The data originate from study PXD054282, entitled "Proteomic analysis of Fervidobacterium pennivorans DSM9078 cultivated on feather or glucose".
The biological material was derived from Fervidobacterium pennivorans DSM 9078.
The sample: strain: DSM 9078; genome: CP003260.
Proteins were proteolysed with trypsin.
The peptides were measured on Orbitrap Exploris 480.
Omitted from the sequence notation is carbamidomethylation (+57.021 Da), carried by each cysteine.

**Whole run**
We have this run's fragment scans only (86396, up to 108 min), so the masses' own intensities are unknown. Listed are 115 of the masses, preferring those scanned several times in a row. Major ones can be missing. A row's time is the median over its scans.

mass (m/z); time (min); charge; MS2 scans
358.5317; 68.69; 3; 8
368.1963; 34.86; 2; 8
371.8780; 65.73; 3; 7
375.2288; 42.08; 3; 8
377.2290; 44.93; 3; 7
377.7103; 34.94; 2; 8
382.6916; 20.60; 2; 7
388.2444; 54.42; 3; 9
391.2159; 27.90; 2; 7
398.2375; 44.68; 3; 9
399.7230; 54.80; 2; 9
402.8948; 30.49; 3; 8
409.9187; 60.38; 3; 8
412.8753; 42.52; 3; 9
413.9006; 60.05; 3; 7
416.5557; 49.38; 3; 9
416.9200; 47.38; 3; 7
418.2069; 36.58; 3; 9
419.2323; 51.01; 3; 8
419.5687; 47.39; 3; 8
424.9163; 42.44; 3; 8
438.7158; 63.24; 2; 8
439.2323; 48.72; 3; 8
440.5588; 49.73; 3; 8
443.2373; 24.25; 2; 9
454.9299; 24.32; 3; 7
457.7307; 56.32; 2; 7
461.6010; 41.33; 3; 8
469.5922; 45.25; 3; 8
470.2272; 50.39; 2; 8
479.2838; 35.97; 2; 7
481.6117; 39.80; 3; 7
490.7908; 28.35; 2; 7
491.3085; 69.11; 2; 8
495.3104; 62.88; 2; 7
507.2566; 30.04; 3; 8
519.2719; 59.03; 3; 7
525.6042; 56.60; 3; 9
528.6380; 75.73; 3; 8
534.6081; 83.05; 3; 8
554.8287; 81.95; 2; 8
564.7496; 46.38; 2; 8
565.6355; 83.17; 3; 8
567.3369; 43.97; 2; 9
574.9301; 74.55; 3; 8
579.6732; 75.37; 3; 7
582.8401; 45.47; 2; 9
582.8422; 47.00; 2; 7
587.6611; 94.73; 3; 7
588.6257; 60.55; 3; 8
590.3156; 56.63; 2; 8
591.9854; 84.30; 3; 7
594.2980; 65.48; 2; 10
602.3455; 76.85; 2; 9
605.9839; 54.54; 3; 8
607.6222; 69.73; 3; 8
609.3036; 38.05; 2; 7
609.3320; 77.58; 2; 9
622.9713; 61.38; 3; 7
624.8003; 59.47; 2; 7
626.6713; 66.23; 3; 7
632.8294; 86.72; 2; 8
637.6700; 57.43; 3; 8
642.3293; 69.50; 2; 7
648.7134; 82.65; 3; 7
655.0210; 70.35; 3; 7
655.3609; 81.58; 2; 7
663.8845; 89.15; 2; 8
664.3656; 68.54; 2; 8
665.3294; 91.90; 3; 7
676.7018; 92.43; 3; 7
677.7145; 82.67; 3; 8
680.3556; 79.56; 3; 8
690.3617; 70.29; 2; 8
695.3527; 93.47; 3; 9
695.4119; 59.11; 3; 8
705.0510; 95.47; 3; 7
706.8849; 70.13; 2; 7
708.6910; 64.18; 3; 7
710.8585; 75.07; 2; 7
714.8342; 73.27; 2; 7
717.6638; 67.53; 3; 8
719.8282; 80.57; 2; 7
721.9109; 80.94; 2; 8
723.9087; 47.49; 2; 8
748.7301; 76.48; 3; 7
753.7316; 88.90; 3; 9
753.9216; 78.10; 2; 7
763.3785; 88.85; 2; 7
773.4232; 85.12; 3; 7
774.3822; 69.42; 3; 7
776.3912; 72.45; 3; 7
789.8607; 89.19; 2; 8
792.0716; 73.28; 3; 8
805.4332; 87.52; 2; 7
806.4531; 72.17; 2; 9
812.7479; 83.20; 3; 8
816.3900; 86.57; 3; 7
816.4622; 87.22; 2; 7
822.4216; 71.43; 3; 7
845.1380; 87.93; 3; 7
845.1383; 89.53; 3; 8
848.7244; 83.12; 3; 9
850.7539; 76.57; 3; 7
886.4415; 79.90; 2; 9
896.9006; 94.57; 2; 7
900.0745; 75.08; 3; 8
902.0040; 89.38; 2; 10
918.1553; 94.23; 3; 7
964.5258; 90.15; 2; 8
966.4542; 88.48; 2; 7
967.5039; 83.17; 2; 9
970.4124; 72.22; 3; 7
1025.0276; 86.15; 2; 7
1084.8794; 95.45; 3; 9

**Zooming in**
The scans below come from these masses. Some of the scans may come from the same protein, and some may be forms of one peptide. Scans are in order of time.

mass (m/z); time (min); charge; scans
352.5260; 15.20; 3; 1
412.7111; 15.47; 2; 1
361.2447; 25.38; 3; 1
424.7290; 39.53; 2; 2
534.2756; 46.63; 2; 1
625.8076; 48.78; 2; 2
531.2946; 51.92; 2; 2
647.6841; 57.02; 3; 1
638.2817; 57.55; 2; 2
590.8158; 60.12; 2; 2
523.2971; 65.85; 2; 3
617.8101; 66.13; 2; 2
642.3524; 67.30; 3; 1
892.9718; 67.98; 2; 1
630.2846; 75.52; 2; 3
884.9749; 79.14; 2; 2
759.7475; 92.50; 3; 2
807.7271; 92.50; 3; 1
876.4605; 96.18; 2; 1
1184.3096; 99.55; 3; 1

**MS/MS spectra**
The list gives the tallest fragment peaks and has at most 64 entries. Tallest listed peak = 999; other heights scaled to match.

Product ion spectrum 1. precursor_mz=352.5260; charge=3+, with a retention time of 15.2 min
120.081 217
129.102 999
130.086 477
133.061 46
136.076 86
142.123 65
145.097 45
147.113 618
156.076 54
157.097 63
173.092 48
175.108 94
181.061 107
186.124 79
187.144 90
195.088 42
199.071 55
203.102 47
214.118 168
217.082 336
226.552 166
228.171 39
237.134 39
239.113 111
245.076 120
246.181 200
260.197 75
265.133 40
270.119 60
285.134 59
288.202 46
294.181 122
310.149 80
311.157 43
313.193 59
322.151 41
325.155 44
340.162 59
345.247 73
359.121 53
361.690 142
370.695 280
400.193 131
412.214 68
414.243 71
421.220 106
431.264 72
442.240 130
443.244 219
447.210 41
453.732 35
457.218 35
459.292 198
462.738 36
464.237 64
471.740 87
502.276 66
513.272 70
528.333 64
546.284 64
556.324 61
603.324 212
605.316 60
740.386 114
Likeliest peptide: LTTHTAHFK
Estimated probability: 99%
Protein: Indolepyruvate oxidoreductase subunit IorA (Ferpe_0303, H9UAA1)
Peak identities: {"y1": 147.113, "y2": 294.181, "y4": 502.276, "y5": 603.324, "y6": 740.386, "y6^2": 370.695, "y7^2": 421.220, "y8^2": 471.740, "y1-H2O": 129.102, "y1-NH3": 130.086, "y6-H2O^2": 361.690, "y7-H2O^2": 412.214, "y8-H2O^2": 462.738, "a2": 187.144, "int. HTA": 310.149, "int. TTH-H2O": 322.151, "int. TTH": 340.162, "int. HTAH": 447.210, "int. TAHF": 457.218, "imm(F)": 120.081}

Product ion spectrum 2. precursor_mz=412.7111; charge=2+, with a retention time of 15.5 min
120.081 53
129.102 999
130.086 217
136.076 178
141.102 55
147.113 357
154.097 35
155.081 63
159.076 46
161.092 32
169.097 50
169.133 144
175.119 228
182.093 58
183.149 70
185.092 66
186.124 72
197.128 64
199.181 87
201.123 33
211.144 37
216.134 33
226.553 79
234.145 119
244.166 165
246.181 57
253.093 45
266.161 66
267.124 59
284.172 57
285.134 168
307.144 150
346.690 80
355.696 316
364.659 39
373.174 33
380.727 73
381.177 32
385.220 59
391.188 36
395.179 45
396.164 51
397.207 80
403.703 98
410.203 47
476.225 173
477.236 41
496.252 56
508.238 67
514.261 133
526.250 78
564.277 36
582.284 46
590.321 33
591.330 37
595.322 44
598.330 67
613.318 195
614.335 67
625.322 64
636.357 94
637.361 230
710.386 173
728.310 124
Likeliest peptide: QAVEYSK
Estimated probability: 98%
Protein: Indolepyruvate oxidoreductase subunit IorA (Ferpe_0303, H9UAA1)
Peak identities: {"y1": 147.113, "y2": 234.145, "y3": 397.207, "y4": 526.250, "y5": 625.322, "y1-H2O": 129.102, "y1-NH3": 130.086, "y2-H2O": 216.134, "y4-H2O": 508.238, "b2-H2O": 182.093, "b4-H2O": 410.203, "p-H2O^2": 403.703, "imm(Y)": 136.076}

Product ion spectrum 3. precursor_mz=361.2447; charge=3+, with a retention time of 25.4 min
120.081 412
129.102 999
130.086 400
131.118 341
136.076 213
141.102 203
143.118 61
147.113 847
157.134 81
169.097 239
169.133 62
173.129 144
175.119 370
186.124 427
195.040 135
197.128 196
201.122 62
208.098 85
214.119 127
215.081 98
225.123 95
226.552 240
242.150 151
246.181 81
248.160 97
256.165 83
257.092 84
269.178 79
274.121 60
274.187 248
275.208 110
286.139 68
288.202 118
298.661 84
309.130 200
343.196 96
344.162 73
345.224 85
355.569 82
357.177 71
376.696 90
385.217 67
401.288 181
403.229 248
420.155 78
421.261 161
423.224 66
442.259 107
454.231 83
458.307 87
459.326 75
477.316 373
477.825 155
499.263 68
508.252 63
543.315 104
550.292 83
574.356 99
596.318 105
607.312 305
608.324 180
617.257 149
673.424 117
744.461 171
Likeliest peptide: KLRSPVILR
Estimated probability: 75%
Protein: Indolepyruvate oxidoreductase subunit IorA (Ferpe_0303, H9UAA1), if the peptide is right
Peak identities: {"y1": 175.119, "y2": 288.202, "y3": 401.288, "y8^2": 477.316, "p-NH3^3": 355.569}

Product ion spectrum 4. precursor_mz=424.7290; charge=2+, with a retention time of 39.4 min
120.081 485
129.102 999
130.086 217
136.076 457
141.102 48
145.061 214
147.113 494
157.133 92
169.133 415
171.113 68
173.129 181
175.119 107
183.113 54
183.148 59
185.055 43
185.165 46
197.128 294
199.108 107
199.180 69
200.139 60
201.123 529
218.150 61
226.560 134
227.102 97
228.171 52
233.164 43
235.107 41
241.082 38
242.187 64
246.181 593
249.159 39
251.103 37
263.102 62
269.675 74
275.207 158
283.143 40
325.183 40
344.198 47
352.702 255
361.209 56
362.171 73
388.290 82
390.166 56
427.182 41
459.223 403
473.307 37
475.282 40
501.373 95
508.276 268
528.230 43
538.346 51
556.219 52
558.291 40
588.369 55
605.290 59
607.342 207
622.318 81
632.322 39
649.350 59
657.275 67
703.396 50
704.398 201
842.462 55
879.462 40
Likeliest peptide: GSPVFDVK
Estimated probability: 99%
Protein: Indolepyruvate oxidoreductase subunit IorA (Ferpe_0303, H9UAA1)
Peak identities: {"y1": 147.113, "y2": 246.181, "y3": 361.209, "y4": 508.276, "y5": 607.342, "y6": 704.398, "y6^2": 352.702, "b2": 145.061, "y1-H2O": 129.102, "y1-NH3": 130.086, "y2-H2O": 228.171, "int. PVF": 344.198, "int. VFD": 362.171, "int. PVFD": 459.223, "int. PVFDV": 558.291, "imm(F)": 120.081}

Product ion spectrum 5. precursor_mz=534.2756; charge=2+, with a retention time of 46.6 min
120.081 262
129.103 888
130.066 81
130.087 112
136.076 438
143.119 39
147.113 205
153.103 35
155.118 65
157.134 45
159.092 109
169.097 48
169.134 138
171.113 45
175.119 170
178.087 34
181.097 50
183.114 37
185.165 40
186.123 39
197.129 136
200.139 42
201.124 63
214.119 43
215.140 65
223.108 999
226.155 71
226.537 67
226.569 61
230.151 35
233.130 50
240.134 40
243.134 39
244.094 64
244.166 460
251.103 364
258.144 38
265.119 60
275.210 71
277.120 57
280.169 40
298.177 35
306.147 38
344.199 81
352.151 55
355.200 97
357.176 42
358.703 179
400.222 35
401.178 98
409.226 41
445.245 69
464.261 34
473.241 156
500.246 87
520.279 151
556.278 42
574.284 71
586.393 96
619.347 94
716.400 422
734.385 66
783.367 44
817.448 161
Likeliest peptide: SYTPVFEPK
Estimated probability: 99%
Protein: Indolepyruvate oxidoreductase subunit IorA (Ferpe_0303, H9UAA1)
Peak identities: {"y1": 147.113, "y2": 244.166, "y4": 520.279, "y5": 619.347, "y6": 716.400, "y6^2": 358.703, "y7": 817.448, "y7^2": 409.226, "b2": 251.103, "b3": 352.151, "y1-H2O": 129.103, "y1-NH3": 130.087, "y2-H2O": 226.155, "y3-H2O": 355.200, "y7-H2O^2": 400.222, "a2": 223.108, "int. PV-CO": 169.134, "int. PV": 197.129, "int. YT": 265.119, "int. FE": 277.120, "int. TPV": 298.177, "int. PVF": 344.199, "int. TPVF": 445.245, "int. PVFE": 473.241, "imm(F)": 120.081, "imm(Y)": 136.076}

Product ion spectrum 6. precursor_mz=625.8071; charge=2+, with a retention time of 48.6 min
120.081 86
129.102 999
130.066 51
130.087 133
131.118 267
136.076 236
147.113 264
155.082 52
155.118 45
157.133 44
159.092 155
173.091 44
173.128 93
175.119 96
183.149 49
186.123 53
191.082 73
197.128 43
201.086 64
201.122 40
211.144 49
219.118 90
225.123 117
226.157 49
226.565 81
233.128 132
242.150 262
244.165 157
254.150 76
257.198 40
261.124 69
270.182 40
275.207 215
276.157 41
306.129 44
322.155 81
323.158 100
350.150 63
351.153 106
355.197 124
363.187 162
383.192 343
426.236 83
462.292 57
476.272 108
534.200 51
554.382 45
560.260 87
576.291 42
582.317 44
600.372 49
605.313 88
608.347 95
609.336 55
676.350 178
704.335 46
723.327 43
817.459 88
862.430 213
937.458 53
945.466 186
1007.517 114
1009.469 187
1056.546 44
Likeliest peptide: LQM[Oxidation]WAEISEK
Estimated probability: 99%
Protein: Indolepyruvate oxidoreductase subunit IorA (Ferpe_0303, H9UAA1)
Peak identities: {"y1": 147.113, "y2": 276.157, "y3": 363.187, "y4": 476.272, "y5": 605.313, "y6": 676.350, "y7": 862.430, "y8": 1009.469, "b2": 242.150, "y1-H2O": 129.102, "y1-NH3": 130.087, "y8-CH4SO": 945.466, "y9-H2O^2": 560.260, "b2-NH3": 225.123, "int. M[Oxidation]WAE": 534.200, "imm(W)": 159.092}

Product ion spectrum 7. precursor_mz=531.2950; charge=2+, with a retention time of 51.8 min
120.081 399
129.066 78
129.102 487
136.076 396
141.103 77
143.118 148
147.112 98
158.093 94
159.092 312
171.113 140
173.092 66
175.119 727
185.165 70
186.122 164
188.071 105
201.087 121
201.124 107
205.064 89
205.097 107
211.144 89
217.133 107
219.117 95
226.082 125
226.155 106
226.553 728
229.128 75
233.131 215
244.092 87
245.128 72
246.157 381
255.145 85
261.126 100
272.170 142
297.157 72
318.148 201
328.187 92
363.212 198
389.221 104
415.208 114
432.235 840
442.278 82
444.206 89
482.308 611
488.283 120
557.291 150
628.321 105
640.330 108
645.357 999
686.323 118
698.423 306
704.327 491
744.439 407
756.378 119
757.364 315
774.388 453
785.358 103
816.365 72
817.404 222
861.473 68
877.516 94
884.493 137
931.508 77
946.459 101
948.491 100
Likeliest peptide: LGM[Oxidation]VYPLPR
Estimated probability: 99%
Protein: Indolepyruvate oxidoreductase subunit IorA (Ferpe_0303, H9UAA1)
Peak identities: {"y1": 175.119, "y2": 272.170, "y4": 482.308, "y6": 744.439, "y8": 948.491, "b2": 171.113, "b3": 318.148, "y1-NH3": 158.093, "y2-NH3": 255.145, "y8-CH4SO": 884.493, "a2": 143.118, "imm(Y)": 136.076}
Probable second peptide in the scan: M[Oxidation]LKEEGIENVWAR (3+), giving y2 246.157, b2 261.126, b3 389.221, y3 432.235, b6 704.327, y6 774.388, b8 946.459

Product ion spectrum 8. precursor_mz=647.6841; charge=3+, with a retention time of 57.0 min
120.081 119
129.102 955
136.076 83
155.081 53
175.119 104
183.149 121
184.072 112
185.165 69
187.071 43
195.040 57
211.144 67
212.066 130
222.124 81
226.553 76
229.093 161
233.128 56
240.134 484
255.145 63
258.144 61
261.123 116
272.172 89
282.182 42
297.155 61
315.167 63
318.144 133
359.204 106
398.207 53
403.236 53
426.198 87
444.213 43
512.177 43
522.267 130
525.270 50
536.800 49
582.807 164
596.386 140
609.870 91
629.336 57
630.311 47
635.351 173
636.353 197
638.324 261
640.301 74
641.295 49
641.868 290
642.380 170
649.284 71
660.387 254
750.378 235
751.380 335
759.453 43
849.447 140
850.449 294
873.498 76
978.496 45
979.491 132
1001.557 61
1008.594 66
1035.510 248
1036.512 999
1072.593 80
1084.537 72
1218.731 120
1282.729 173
Likeliest peptide: NNGPYIPIAQNVPIM[Oxidation]KR
Estimated probability: 99%
Protein: Indolepyruvate oxidoreductase subunit IorA (Ferpe_0303, H9UAA1)
Peak identities: {"y1": 175.119, "y5": 660.387, "y6": 759.453, "y7": 873.498, "y8": 1001.557, "y9": 1072.593, "y9^2": 536.800, "y11": 1282.729, "y11^2": 641.868, "b2": 229.093, "y5-CH4SO": 596.386, "y9-CH4SO": 1008.594, "y11-CH4SO": 1218.731, "y11-CH4SO^2": 609.870, "b2-NH3": 212.066, "imm(Y)": 136.076}

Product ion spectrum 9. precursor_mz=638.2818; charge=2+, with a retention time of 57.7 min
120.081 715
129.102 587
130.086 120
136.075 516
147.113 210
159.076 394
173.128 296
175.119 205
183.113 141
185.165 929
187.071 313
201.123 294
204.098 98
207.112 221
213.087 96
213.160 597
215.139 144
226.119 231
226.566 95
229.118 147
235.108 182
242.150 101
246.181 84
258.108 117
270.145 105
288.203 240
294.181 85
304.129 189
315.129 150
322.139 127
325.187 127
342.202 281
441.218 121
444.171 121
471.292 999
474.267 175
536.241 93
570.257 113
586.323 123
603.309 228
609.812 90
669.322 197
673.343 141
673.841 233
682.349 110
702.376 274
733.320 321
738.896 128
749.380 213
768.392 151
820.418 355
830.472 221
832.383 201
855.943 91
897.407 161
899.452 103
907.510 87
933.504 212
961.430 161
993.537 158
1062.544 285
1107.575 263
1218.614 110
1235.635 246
Likeliest peptide: DAQEVYEM[Oxidation]FK
Estimated probability: 99%
Protein: Indolepyruvate oxidoreductase subunit IorA (Ferpe_0303, H9UAA1)
Peak identities: {"y1": 147.113, "y2": 294.181, "y3": 441.218, "y4": 570.257, "y5": 733.320, "y6": 832.383, "y7": 961.430, "b2": 187.071, "b3": 315.129, "b4": 444.171, "y1-H2O": 129.102, "y1-NH3": 130.086, "y5-CH4SO": 669.322, "y6-CH4SO": 768.392, "y8-H2O^2": 536.241, "a2": 159.076, "imm(F)": 120.081, "imm(Y)": 136.075}
Probable second peptide in the scan: ISSFIQQNYKVEGELR (3+), giving y1 175.119, b2 201.123, y2 288.203, y4 474.267, y5 603.309, y6 702.376, y7 830.472, y8 993.537, y9 1107.575, y10 1235.635

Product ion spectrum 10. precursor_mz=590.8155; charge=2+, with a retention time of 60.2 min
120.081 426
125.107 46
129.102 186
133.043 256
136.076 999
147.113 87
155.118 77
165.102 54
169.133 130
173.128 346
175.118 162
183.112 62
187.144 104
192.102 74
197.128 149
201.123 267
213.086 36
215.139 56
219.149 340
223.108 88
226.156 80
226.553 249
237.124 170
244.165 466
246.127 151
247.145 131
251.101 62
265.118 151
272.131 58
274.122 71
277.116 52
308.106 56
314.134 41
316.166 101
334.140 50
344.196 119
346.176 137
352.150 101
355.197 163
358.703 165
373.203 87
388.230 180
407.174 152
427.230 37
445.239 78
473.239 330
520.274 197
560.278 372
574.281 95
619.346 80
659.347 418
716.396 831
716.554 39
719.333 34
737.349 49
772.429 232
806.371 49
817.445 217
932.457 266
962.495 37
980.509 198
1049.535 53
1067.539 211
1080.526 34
Against scan 5, the neutral mass is about 113.08 Da heavier. Recurring here: scan 5's y1, y2, y4, y5, y6, y6^2 and y7.
Likeliest peptide: LSYTPVFEPK
Estimated probability: 99%
Protein: Indolepyruvate oxidoreductase subunit IorA (Ferpe_0303, H9UAA1)
Peak identities: {"y1": 147.113, "y2": 244.165, "y4": 520.274, "y5": 619.346, "y6": 716.396, "y6^2": 358.703, "y7": 817.445, "y8": 980.509, "y9": 1067.539, "b2": 201.123, "y1-H2O": 129.102, "y2-H2O": 226.156, "y3-H2O": 355.197, "y8-H2O": 962.495, "y9-H2O": 1049.535, "b2-H2O": 183.112, "b3-H2O": 346.176, "a2": 173.128, "int. PV-CO": 169.133, "int. PV": 197.128, "int. SY-CO": 223.108, "int. YT-CO": 237.124, "int. SY": 251.101, "int. YT": 265.118, "int. FE": 277.116, "int. SYT-H2O": 334.140, "int. PVF": 344.196, "int. SYT": 352.150, "int. PVFE": 473.239, "imm(F)": 120.081, "imm(Y)": 136.076}
Probable second peptide in the scan: VFCLVGDVNR (2+), giving y1 175.118, b2 247.145, y3 388.230, b3 407.174, y5 560.278, y6 659.347, y7 772.429, y8 932.457

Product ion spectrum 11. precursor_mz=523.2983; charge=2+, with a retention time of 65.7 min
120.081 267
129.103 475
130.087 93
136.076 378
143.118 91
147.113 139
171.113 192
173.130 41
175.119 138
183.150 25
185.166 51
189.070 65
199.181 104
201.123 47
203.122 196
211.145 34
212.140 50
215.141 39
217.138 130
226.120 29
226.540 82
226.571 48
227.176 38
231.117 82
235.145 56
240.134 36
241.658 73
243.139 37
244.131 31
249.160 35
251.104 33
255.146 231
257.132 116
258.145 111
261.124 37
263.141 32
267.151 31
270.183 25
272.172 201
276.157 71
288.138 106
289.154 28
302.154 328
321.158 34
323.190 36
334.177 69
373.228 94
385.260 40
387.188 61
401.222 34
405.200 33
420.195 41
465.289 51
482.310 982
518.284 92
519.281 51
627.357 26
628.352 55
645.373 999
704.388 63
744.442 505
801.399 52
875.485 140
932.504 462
Compared with scan 7, the neutral mass is about 15.99 Da lighter. Shared peaks include that scan's b2, y1, y2, y4 and y6. Shifted by that mass: that scan's b3 to 302.154, y8 to 932.504.
Likeliest peptide: LGMVYPLPR
Estimated probability: 99%
Protein: Indolepyruvate oxidoreductase subunit IorA (Ferpe_0303, H9UAA1)
Peak identities: {"y1": 175.119, "y2": 272.172, "y3": 385.260, "y4": 482.310, "y4^2": 241.658, "y5": 645.373, "y5^2": 323.190, "y6": 744.442, "y7": 875.485, "y8": 932.504, "b2": 171.113, "b3": 302.154, "b4": 401.222, "y2-NH3": 255.146, "y5-NH3": 628.352, "a2": 143.118, "a4": 373.228, "int. PL-CO": 183.150, "int. GM": 189.070, "int. MV-CO": 203.122, "int. PL": 211.145, "int. MV": 231.117, "int. VY-CO": 235.145, "int. YP": 261.124, "int. VY": 263.141, "int. GMV": 288.138, "imm(Y)": 136.076}

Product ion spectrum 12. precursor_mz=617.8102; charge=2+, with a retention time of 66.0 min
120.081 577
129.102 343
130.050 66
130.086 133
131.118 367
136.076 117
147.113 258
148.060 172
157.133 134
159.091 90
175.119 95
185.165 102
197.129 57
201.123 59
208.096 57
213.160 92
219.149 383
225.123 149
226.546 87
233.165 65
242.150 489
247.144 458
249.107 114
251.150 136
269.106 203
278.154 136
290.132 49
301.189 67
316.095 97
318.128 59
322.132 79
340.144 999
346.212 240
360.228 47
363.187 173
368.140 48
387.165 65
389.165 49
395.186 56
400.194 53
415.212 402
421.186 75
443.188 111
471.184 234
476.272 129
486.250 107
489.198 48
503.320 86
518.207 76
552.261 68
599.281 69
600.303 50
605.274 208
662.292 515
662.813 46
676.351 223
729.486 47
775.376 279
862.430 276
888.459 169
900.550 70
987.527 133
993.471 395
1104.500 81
Relative to scan 6, this peptide measures about 15.99 Da lighter. Shared peaks include scan 6's b2, y1, y3, y4, y6 and y7. Shifted by that mass: that scan's y8 to 993.471.
Likeliest peptide: LQMWAEISEK
Estimated probability: 99%
Protein: Indolepyruvate oxidoreductase subunit IorA (Ferpe_0303, H9UAA1)
Peak identities: {"y1": 147.113, "y3": 363.187, "y4": 476.272, "y6": 676.351, "y7": 862.430, "y8": 993.471, "b2": 242.150, "y1-H2O": 129.102, "y1-NH3": 130.086, "y9-NH3": 1104.500, "y9-H2O^2": 552.261, "b2-NH3": 225.123, "int. WAE": 387.165, "int. MWA": 389.165, "int. MWAE": 518.207, "imm(W)": 159.091}

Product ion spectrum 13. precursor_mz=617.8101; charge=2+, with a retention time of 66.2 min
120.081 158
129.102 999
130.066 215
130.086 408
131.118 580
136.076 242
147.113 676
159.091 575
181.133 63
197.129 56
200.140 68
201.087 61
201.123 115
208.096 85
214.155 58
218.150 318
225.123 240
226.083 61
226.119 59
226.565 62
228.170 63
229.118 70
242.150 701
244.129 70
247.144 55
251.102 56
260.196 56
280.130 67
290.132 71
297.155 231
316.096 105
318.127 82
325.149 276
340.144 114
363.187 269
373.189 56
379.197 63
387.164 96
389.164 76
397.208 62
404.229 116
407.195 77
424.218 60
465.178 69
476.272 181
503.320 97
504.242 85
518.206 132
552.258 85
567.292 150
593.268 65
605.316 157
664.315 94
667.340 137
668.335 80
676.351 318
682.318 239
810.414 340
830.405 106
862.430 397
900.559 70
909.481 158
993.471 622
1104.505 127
Same precursor as scan 12 and at about the same time. Shared peaks include scan 12's b2, y1, y3, y4, y6, y7 and y8.
Likeliest peptide: LQMWAEISEK
Estimated probability: 99%
Protein: Indolepyruvate oxidoreductase subunit IorA (Ferpe_0303, H9UAA1)
Peak identities: {"y1": 147.113, "y3": 363.187, "y4": 476.272, "y5": 605.316, "y6": 676.351, "y7": 862.430, "y8": 993.471, "b2": 242.150, "b3": 373.189, "y1-H2O": 129.102, "y1-NH3": 130.086, "y9-NH3": 1104.505, "y9-H2O^2": 552.258, "b2-NH3": 225.123, "a2": 214.155, "int. AE": 201.087, "int. IS": 201.123, "int. MW-CO": 290.132, "int. MW": 318.127, "int. WAE": 387.164, "int. MWA": 389.164, "int. MWAE": 518.206, "imm(W)": 159.091}

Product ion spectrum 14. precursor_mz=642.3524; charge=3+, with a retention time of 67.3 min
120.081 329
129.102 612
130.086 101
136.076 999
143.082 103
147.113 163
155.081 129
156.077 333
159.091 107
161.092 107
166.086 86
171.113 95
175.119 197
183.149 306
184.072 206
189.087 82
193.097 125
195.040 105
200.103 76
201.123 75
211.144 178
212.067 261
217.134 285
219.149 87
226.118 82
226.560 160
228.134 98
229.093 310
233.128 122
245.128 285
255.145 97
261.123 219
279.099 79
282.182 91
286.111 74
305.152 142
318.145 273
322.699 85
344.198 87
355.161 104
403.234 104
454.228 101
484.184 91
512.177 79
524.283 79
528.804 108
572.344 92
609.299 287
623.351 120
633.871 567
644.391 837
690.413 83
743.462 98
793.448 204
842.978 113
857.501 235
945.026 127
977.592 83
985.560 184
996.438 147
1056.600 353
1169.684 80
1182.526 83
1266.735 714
Relative to scan 8, this peptide measures about 16.00 Da lighter. The peaks in common include scan 8's b2 and y1. Moved by the same mass: that scan's y5 to 644.391, y6 to 743.462, y7 to 857.501, y8 to 985.560, y9 to 1056.600.
Likeliest peptide: NNGPYIPIAQNVPIMKR
Estimated probability: 99%
Protein: Indolepyruvate oxidoreductase subunit IorA (Ferpe_0303, H9UAA1)
Peak identities: {"y1": 175.119, "y5": 644.391, "y5^2": 322.699, "y6": 743.462, "y7": 857.501, "y8": 985.560, "y9": 1056.600, "y9^2": 528.804, "y10": 1169.684, "y11": 1266.735, "y11^2": 633.871, "y12^2": 690.413, "b2": 229.093, "b3": 286.111, "b2-NH3": 212.067, "int. GP": 155.081, "int. IP-CO": 183.149, "int. AQ": 200.103, "int. IP": 211.144, "int. PY-CO": 233.128, "int. PY": 261.123, "int. PIA": 282.182, "int. GPY": 318.145, "int. PIAQN": 524.283, "int. PIAQNV": 623.351, "imm(Y)": 136.076}

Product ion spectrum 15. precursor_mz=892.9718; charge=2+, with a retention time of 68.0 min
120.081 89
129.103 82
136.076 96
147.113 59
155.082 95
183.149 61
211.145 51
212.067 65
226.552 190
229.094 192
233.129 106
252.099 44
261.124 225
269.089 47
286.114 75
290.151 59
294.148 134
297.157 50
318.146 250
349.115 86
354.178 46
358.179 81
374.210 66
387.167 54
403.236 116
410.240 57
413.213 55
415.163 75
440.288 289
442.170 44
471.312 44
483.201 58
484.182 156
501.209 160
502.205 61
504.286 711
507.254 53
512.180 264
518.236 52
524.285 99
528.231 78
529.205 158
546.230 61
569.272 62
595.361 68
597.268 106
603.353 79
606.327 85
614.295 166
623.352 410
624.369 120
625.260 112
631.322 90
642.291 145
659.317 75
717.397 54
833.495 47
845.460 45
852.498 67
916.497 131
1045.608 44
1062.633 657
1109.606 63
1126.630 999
Against scan 8, this peptide measures about 156.10 Da lighter. Recurring here: scan 8's b2. Shifted by that mass: scan 8's y5 to 504.286 (y4 here), y6 to 603.353 (y5 here), y7 to 717.397 (y6 here), y8 to 845.460 (y7 here), y9 to 916.497 (y8 here).
Likeliest peptide: NNGPYIPIAQNVPIM[Oxidation]K
Estimated probability: 99%
Protein: Indolepyruvate oxidoreductase subunit IorA (Ferpe_0303, H9UAA1)
Peak identities: {"y1": 147.113, "y2": 294.148, "y4": 504.286, "y5": 603.353, "y6": 717.397, "y7": 845.460, "y8": 916.497, "y10": 1126.630, "b2": 229.094, "b3": 286.114, "b5": 546.230, "b6": 659.317, "y1-H2O": 129.103, "y4-CH4SO": 440.288, "y8-CH4SO": 852.498, "y10-CH4SO": 1062.633, "y10-NH3": 1109.606, "b2-NH3": 212.067, "b3-NH3": 269.089, "b5-NH3": 529.205, "b6-NH3": 642.291, "a5": 518.236, "a6": 631.322, "int. GPY": 318.146, "int. PIM[Oxidation]": 358.179, "int. PYI": 374.210, "int. PIAQ": 410.240, "int. AQNV": 413.213, "int. PIAQN": 524.285, "int. PIAQNV": 623.352, "imm(Y)": 136.076}

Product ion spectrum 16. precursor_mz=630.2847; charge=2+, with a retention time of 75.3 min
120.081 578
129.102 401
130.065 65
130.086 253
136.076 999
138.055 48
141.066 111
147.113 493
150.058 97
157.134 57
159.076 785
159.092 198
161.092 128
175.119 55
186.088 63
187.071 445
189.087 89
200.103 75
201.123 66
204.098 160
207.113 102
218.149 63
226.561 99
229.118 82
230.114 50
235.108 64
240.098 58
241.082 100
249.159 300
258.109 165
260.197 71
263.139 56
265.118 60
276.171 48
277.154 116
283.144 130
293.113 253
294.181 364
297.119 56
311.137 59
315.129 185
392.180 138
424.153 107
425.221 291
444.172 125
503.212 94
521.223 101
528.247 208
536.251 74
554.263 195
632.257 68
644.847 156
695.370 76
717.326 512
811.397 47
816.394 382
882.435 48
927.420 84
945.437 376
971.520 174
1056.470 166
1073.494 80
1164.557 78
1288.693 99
Against scan 9, the neutral mass is about 15.99 Da lighter. The peaks in common include scan 9's b2, b3, b4, y1 and y2. Shifted by that mass: scan 9's y3 to 425.221, y4 to 554.263, y5 to 717.326, y6 to 816.394, y7 to 945.437.
Likeliest peptide: DAQEVYEMFK
Estimated probability: 99%
Protein: Indolepyruvate oxidoreductase subunit IorA (Ferpe_0303, H9UAA1)
Peak identities: {"y1": 147.113, "y2": 294.181, "y3": 425.221, "y4": 554.263, "y5": 717.326, "y6": 816.394, "y7": 945.437, "y8": 1073.494, "b2": 187.071, "b3": 315.129, "b4": 444.172, "y1-H2O": 129.102, "y1-NH3": 130.086, "y2-H2O": 276.171, "y2-NH3": 277.154, "y4-H2O": 536.251, "y7-H2O": 927.420, "y8-NH3": 1056.470, "y8-H2O^2": 528.247, "b3-H2O": 297.119, "a2": 159.076, "int. AQ": 200.103, "int. EV-CO": 201.123, "int. EV": 229.118, "int. QE-CO": 230.114, "int. QE-H2O": 240.098, "int. QE": 258.109, "int. VY": 263.139, "int. YE-CO": 265.118, "int. YE": 293.113, "int. EVY": 392.180, "int. YEM": 424.153, "int. EVYE": 521.223, "imm(F)": 120.081, "imm(Y)": 136.076}

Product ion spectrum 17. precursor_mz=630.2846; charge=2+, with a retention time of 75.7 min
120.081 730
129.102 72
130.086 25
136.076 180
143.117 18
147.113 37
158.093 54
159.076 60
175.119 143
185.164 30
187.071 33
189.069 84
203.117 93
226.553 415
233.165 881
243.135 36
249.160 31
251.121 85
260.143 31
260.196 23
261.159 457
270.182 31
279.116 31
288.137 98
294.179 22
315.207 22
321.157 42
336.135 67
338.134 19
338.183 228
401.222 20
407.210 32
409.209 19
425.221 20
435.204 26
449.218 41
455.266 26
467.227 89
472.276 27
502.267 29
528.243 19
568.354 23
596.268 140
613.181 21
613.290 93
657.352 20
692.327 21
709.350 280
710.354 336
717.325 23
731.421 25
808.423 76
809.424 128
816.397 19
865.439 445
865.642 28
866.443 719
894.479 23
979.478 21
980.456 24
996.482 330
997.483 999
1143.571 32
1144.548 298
The same precursor as scan 16 and at about the same time. Recurring here: that scan's b2, y1, y2, y3, y5 and y6.
Likeliest peptide: DAQEVYEMFK
Estimated probability: 99%
Protein: Indolepyruvate oxidoreductase subunit IorA (Ferpe_0303, H9UAA1)
Peak identities: {"y1": 147.113, "y2": 294.179, "y3": 425.221, "y5": 717.325, "y6": 816.397, "b2": 187.071, "y1-H2O": 129.102, "y1-NH3": 130.086, "y3-H2O": 407.210, "y8-H2O^2": 528.243, "a2": 159.076, "imm(F)": 120.081, "imm(Y)": 136.076}
Probable second peptide in the scan: IFMGVIEEYR (2+), giving y1 175.119, b2 261.159, y2 338.183, b4 449.218, y3 467.227, y4 596.268, y5 709.350, y6 808.423, y7 865.439, y8 996.482

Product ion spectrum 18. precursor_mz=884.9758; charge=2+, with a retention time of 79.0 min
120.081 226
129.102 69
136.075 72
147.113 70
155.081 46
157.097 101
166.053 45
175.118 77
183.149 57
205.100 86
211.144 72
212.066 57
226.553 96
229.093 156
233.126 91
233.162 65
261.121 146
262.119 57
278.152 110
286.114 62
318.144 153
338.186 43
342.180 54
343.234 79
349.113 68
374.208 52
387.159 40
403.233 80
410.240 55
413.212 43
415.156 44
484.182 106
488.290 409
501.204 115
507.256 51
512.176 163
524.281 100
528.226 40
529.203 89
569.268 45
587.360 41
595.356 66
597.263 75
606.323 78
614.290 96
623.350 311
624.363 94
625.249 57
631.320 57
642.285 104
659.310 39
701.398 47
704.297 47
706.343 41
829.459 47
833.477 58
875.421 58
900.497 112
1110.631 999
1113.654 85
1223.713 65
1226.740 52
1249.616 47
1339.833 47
Against scan 15, this peptide measures about 15.99 Da lighter. The peaks in common include scan 15's b2, b3, b6 and y1. Shifted by that mass: that scan's y2 to 278.152, y4 to 488.290, y5 to 587.360, y6 to 701.398, y7 to 829.459.
Likeliest peptide: NNGPYIPIAQNVPIMK
Estimated probability: 99%
Protein: Indolepyruvate oxidoreductase subunit IorA (Ferpe_0303, H9UAA1)
Peak identities: {"y1": 147.113, "y2": 278.152, "y4": 488.290, "y5": 587.360, "y6": 701.398, "y7": 829.459, "y8": 900.497, "y10": 1110.631, "y11": 1223.713, "b2": 229.093, "b3": 286.114, "b6": 659.310, "y1-H2O": 129.102, "y3-NH3": 374.208, "b2-NH3": 212.066, "b5-H2O": 528.226, "b5-NH3": 529.203, "b6-NH3": 642.285, "a6": 631.320, "int. GP": 155.081, "int. IP-CO": 183.149, "int. IP": 211.144, "int. PY-CO": 233.126, "int. PY": 261.121, "int. GPY": 318.144, "int. QNV": 342.180, "int. PIAQ": 410.240, "int. AQNV": 413.212, "int. PIAQN": 524.281, "int. PIAQNV": 623.350, "imm(Y)": 136.075}

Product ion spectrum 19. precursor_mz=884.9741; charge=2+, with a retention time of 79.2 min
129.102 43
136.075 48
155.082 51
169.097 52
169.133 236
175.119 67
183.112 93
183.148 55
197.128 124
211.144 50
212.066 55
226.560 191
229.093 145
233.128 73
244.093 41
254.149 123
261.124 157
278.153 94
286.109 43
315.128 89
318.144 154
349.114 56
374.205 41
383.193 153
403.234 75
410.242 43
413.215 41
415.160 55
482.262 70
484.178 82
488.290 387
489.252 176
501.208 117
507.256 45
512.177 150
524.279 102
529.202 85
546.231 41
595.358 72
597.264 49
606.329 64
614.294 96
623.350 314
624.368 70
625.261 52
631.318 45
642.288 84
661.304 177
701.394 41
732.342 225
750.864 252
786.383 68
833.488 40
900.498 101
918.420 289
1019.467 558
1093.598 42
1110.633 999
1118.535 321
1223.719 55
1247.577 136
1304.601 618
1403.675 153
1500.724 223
The same precursor as scan 18 and at about the same time. Recurring here: scan 18's b2, b3, y2, y4, y6, y8, y10 and y11.
Likeliest peptide: NNGPYIPIAQNVPIMK
Estimated probability: 99%
Protein: Indolepyruvate oxidoreductase subunit IorA (Ferpe_0303, H9UAA1)
Peak identities: {"y2": 278.153, "y4": 488.290, "y6": 701.394, "y8": 900.498, "y10": 1110.633, "y11": 1223.719, "b2": 229.093, "b3": 286.109, "b5": 546.231, "y1-H2O": 129.102, "y2-NH3": 261.124, "y3-NH3": 374.205, "y10-NH3": 1093.598, "b2-NH3": 212.066, "b5-NH3": 529.202, "b6-NH3": 642.288, "int. GPY": 318.144, "int. PIAQ": 410.242, "int. AQNV": 413.215, "int. PIAQN": 524.279, "int. PIAQNV": 623.350, "imm(Y)": 136.075}

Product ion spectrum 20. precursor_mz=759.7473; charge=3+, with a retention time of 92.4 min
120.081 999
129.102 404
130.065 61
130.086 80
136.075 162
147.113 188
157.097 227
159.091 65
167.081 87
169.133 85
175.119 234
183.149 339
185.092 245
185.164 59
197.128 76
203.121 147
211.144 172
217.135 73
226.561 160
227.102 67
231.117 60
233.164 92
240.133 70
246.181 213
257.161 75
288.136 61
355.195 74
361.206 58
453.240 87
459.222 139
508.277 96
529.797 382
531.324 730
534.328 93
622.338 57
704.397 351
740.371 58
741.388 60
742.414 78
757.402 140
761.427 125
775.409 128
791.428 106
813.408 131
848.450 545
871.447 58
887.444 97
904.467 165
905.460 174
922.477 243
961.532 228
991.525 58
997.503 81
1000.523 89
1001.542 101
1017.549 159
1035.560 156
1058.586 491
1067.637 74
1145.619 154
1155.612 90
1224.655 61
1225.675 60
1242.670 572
Against scan 4, the neutral mass is about 1428.78 Da heavier. Recurring here: scan 4's y1, y2, y3, y4 and y6.
Likeliest peptide: QKVNFGTFIPSPLGSPVFDVK
Estimated probability: 99%
Protein: Indolepyruvate oxidoreductase subunit IorA (Ferpe_0303, H9UAA1)
Peak identities: {"y1": 147.113, "y2": 246.181, "y3": 361.206, "y4": 508.277, "y6": 704.397, "y7": 791.428, "y8": 848.450, "y9": 961.532, "y10": 1058.586, "y10^2": 529.797, "y11": 1145.619, "y12": 1242.670, "b2": 257.161, "b7": 775.409, "b8": 922.477, "b9": 1035.560, "y1-H2O": 129.102, "y1-NH3": 130.086, "y12-H2O": 1224.655, "b2-NH3": 240.133, "b2-H2O^2": 120.081, "b7-H2O": 757.402, "b8-H2O": 904.467, "b9-H2O": 1017.549, "int. PS-CO": 157.097, "int. PS-H2O": 167.081, "int. PV-CO": 169.133, "int. IP-CO": 183.149, "int. PS": 185.092, "int. PV": 197.128, "int. IP": 211.144, "int. SPLG": 355.195, "int. PVFD": 459.222}

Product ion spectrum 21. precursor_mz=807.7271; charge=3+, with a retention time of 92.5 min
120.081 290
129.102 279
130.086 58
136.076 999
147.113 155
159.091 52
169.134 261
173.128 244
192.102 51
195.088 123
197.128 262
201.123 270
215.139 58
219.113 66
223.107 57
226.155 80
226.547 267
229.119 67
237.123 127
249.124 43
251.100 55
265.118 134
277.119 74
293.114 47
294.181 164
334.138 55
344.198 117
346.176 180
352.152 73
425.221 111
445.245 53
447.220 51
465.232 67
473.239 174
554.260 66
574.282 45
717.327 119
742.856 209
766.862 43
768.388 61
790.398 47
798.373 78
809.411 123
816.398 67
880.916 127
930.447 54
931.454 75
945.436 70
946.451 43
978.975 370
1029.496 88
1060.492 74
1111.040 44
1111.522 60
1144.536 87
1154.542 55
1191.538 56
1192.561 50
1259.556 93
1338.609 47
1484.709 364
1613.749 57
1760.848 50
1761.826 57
Compared with scan 16, this peptide measures about 1161.60 Da heavier. Recurring here: that scan's y1, y2, y3, y4, y5, y6 and y7.
Likeliest peptide: LSYTPVFEPKDAQEVYEMFK
Estimated probability: 99%
Protein: Indolepyruvate oxidoreductase subunit IorA (Ferpe_0303, H9UAA1)
Peak identities: {"y1": 147.113, "y2": 294.181, "y3": 425.221, "y4": 554.260, "y5": 717.327, "y6": 816.398, "y7": 945.436, "y9": 1144.536, "y10": 1259.556, "y12": 1484.709, "y12^2": 742.856, "y13": 1613.749, "y14^2": 880.916, "y15^2": 930.447, "y16^2": 978.975, "y17^2": 1029.496, "y18^2": 1111.040, "y19^2": 1154.542, "b2": 201.123, "b4": 465.232, "y1-H2O": 129.102, "y1-NH3": 130.086, "b3-H2O": 346.176, "b4-H2O": 447.220, "a2": 173.128, "int. PV-CO": 169.134, "int. PV": 197.128, "int. SY-CO": 223.107, "int. PK": 226.155, "int. EV": 229.119, "int. YT-CO": 237.123, "int. FE-CO": 249.124, "int. SY": 251.100, "int. YT": 265.118, "int. FE": 277.119, "int. YE": 293.114, "int. SYT-H2O": 334.138, "int. PVF": 344.198, "int. SYT": 352.152, "int. TPVF": 445.245, "int. PVFE": 473.239, "imm(F)": 120.081, "imm(Y)": 136.076}

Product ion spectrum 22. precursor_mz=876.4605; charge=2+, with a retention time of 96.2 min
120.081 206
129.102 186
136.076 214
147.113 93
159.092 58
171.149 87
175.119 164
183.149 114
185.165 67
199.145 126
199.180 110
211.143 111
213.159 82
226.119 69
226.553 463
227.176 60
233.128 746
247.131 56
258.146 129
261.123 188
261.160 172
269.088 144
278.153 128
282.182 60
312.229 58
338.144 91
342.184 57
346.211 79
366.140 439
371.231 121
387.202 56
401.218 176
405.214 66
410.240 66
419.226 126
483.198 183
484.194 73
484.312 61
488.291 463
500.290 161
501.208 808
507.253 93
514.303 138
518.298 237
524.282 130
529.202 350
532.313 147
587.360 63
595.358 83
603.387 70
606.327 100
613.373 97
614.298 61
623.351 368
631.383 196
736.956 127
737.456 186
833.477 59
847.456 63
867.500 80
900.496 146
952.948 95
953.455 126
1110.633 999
Likeliest peptide: N[Ammonia-loss]NGPYIPIAQNVPIMK
Estimated probability: 35%
Runners-up: NN[Ammonia-loss]GPYIPIAQNVPIMK - 35%
The site of the modification is ambiguous.
Protein: Indolepyruvate oxidoreductase subunit IorA (Ferpe_0303, H9UAA1), if the peptide is right
Peak identities, assuming the first: {"y1": 147.113, "y2": 278.153, "y4": 488.291, "y5": 587.360, "y8": 900.496, "y10": 1110.633, "b3": 269.088, "b4": 366.140, "b5": 529.202, "y1-H2O": 129.102, "y2-NH3": 261.123, "a4": 338.144, "a5": 501.208, "int. PIA": 282.182, "int. PIM": 342.184, "int. PIAQ": 410.240, "int. PIAQN": 524.282, "int. PIAQNV": 623.351, "imm(Y)": 136.076}

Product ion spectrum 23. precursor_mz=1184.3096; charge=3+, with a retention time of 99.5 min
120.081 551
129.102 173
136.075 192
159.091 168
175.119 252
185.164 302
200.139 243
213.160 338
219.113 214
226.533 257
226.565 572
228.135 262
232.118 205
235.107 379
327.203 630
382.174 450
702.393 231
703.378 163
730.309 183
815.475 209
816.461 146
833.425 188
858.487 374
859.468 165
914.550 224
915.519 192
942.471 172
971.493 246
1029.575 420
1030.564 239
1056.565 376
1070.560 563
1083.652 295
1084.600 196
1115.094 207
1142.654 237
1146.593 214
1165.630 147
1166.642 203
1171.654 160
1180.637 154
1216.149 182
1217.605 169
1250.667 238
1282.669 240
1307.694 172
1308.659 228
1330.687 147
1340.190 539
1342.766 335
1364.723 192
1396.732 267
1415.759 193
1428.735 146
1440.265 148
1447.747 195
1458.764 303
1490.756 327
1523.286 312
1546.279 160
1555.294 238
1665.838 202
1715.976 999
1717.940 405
Likeliest peptide: YAFITNNGSEIGIITAGLPYLSLLDVLGENVKR
Estimated probability: 90%
Protein: Indolepyruvate oxidoreductase subunit IorA (Ferpe_0303, H9UAA1)
Peak identities: {"y1": 175.119, "y6": 702.393, "y7": 815.475, "y8": 914.550, "y9": 1029.575, "y10": 1142.654, "y12": 1342.766, "y15": 1715.976, "y15^2": 858.487, "b2": 235.107, "b3": 382.174, "b16": 1665.838, "imm(F)": 120.081, "imm(Y)": 136.075}

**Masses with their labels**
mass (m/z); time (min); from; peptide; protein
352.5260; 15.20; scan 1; LTTHTAHFK; Indolepyruvate oxidoreductase subunit IorA (H9UAA1)
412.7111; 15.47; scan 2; QAVEYSK; Indolepyruvate oxidoreductase subunit IorA (H9UAA1)
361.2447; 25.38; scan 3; KLRSPVILR (uncertain); Indolepyruvate oxidoreductase subunit IorA (H9UAA1), if the peptide is right
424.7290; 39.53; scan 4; GSPVFDVK; Indolepyruvate oxidoreductase subunit IorA (H9UAA1)
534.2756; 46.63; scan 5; SYTPVFEPK; Indolepyruvate oxidoreductase subunit IorA (H9UAA1)
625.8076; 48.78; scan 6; LQM[Oxidation]WAEISEK; Indolepyruvate oxidoreductase subunit IorA (H9UAA1)
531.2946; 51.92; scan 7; LGM[Oxidation]VYPLPR; Indolepyruvate oxidoreductase subunit IorA (H9UAA1)
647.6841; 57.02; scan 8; NNGPYIPIAQNVPIM[Oxidation]KR; Indolepyruvate oxidoreductase subunit IorA (H9UAA1)
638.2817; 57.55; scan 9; DAQEVYEM[Oxidation]FK; Indolepyruvate oxidoreductase subunit IorA (H9UAA1)
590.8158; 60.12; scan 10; LSYTPVFEPK; Indolepyruvate oxidoreductase subunit IorA (H9UAA1)
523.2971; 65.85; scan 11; LGMVYPLPR; Indolepyruvate oxidoreductase subunit IorA (H9UAA1)
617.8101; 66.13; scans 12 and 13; LQMWAEISEK; Indolepyruvate oxidoreductase subunit IorA (H9UAA1)
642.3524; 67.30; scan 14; NNGPYIPIAQNVPIMKR; Indolepyruvate oxidoreductase subunit IorA (H9UAA1)
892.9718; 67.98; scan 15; NNGPYIPIAQNVPIM[Oxidation]K; Indolepyruvate oxidoreductase subunit IorA (H9UAA1)
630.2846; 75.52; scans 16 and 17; DAQEVYEMFK; Indolepyruvate oxidoreductase subunit IorA (H9UAA1)
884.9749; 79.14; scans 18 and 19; NNGPYIPIAQNVPIMK; Indolepyruvate oxidoreductase subunit IorA (H9UAA1)
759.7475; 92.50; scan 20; QKVNFGTFIPSPLGSPVFDVK; Indolepyruvate oxidoreductase subunit IorA (H9UAA1)
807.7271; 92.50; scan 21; LSYTPVFEPKDAQEVYEMFK; Indolepyruvate oxidoreductase subunit IorA (H9UAA1)
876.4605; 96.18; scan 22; N[Ammonia-loss]NGPYIPIAQNVPIMK (only a guess); Indolepyruvate oxidoreductase subunit IorA (H9UAA1), if the peptide is right
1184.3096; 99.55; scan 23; YAFITNNGSEIGIITAGLPYLSLLDVLGENVKR; Indolepyruvate oxidoreductase subunit IorA (H9UAA1)

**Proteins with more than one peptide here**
- Scans 1, 2, 4, 5, 6, 7, 8, 9, 10, 11, 12, 13, 14, 15, 16, 17, 18, 19, 20, 21 and 23: 13 peptides of Indolepyruvate oxidoreductase subunit IorA (Ferpe_0303, H9UAA1). These scans cover residues 139-165, 175-221, 227-269 and 275-283 of its 617 residues. Scans 3 and 22 may belong here too.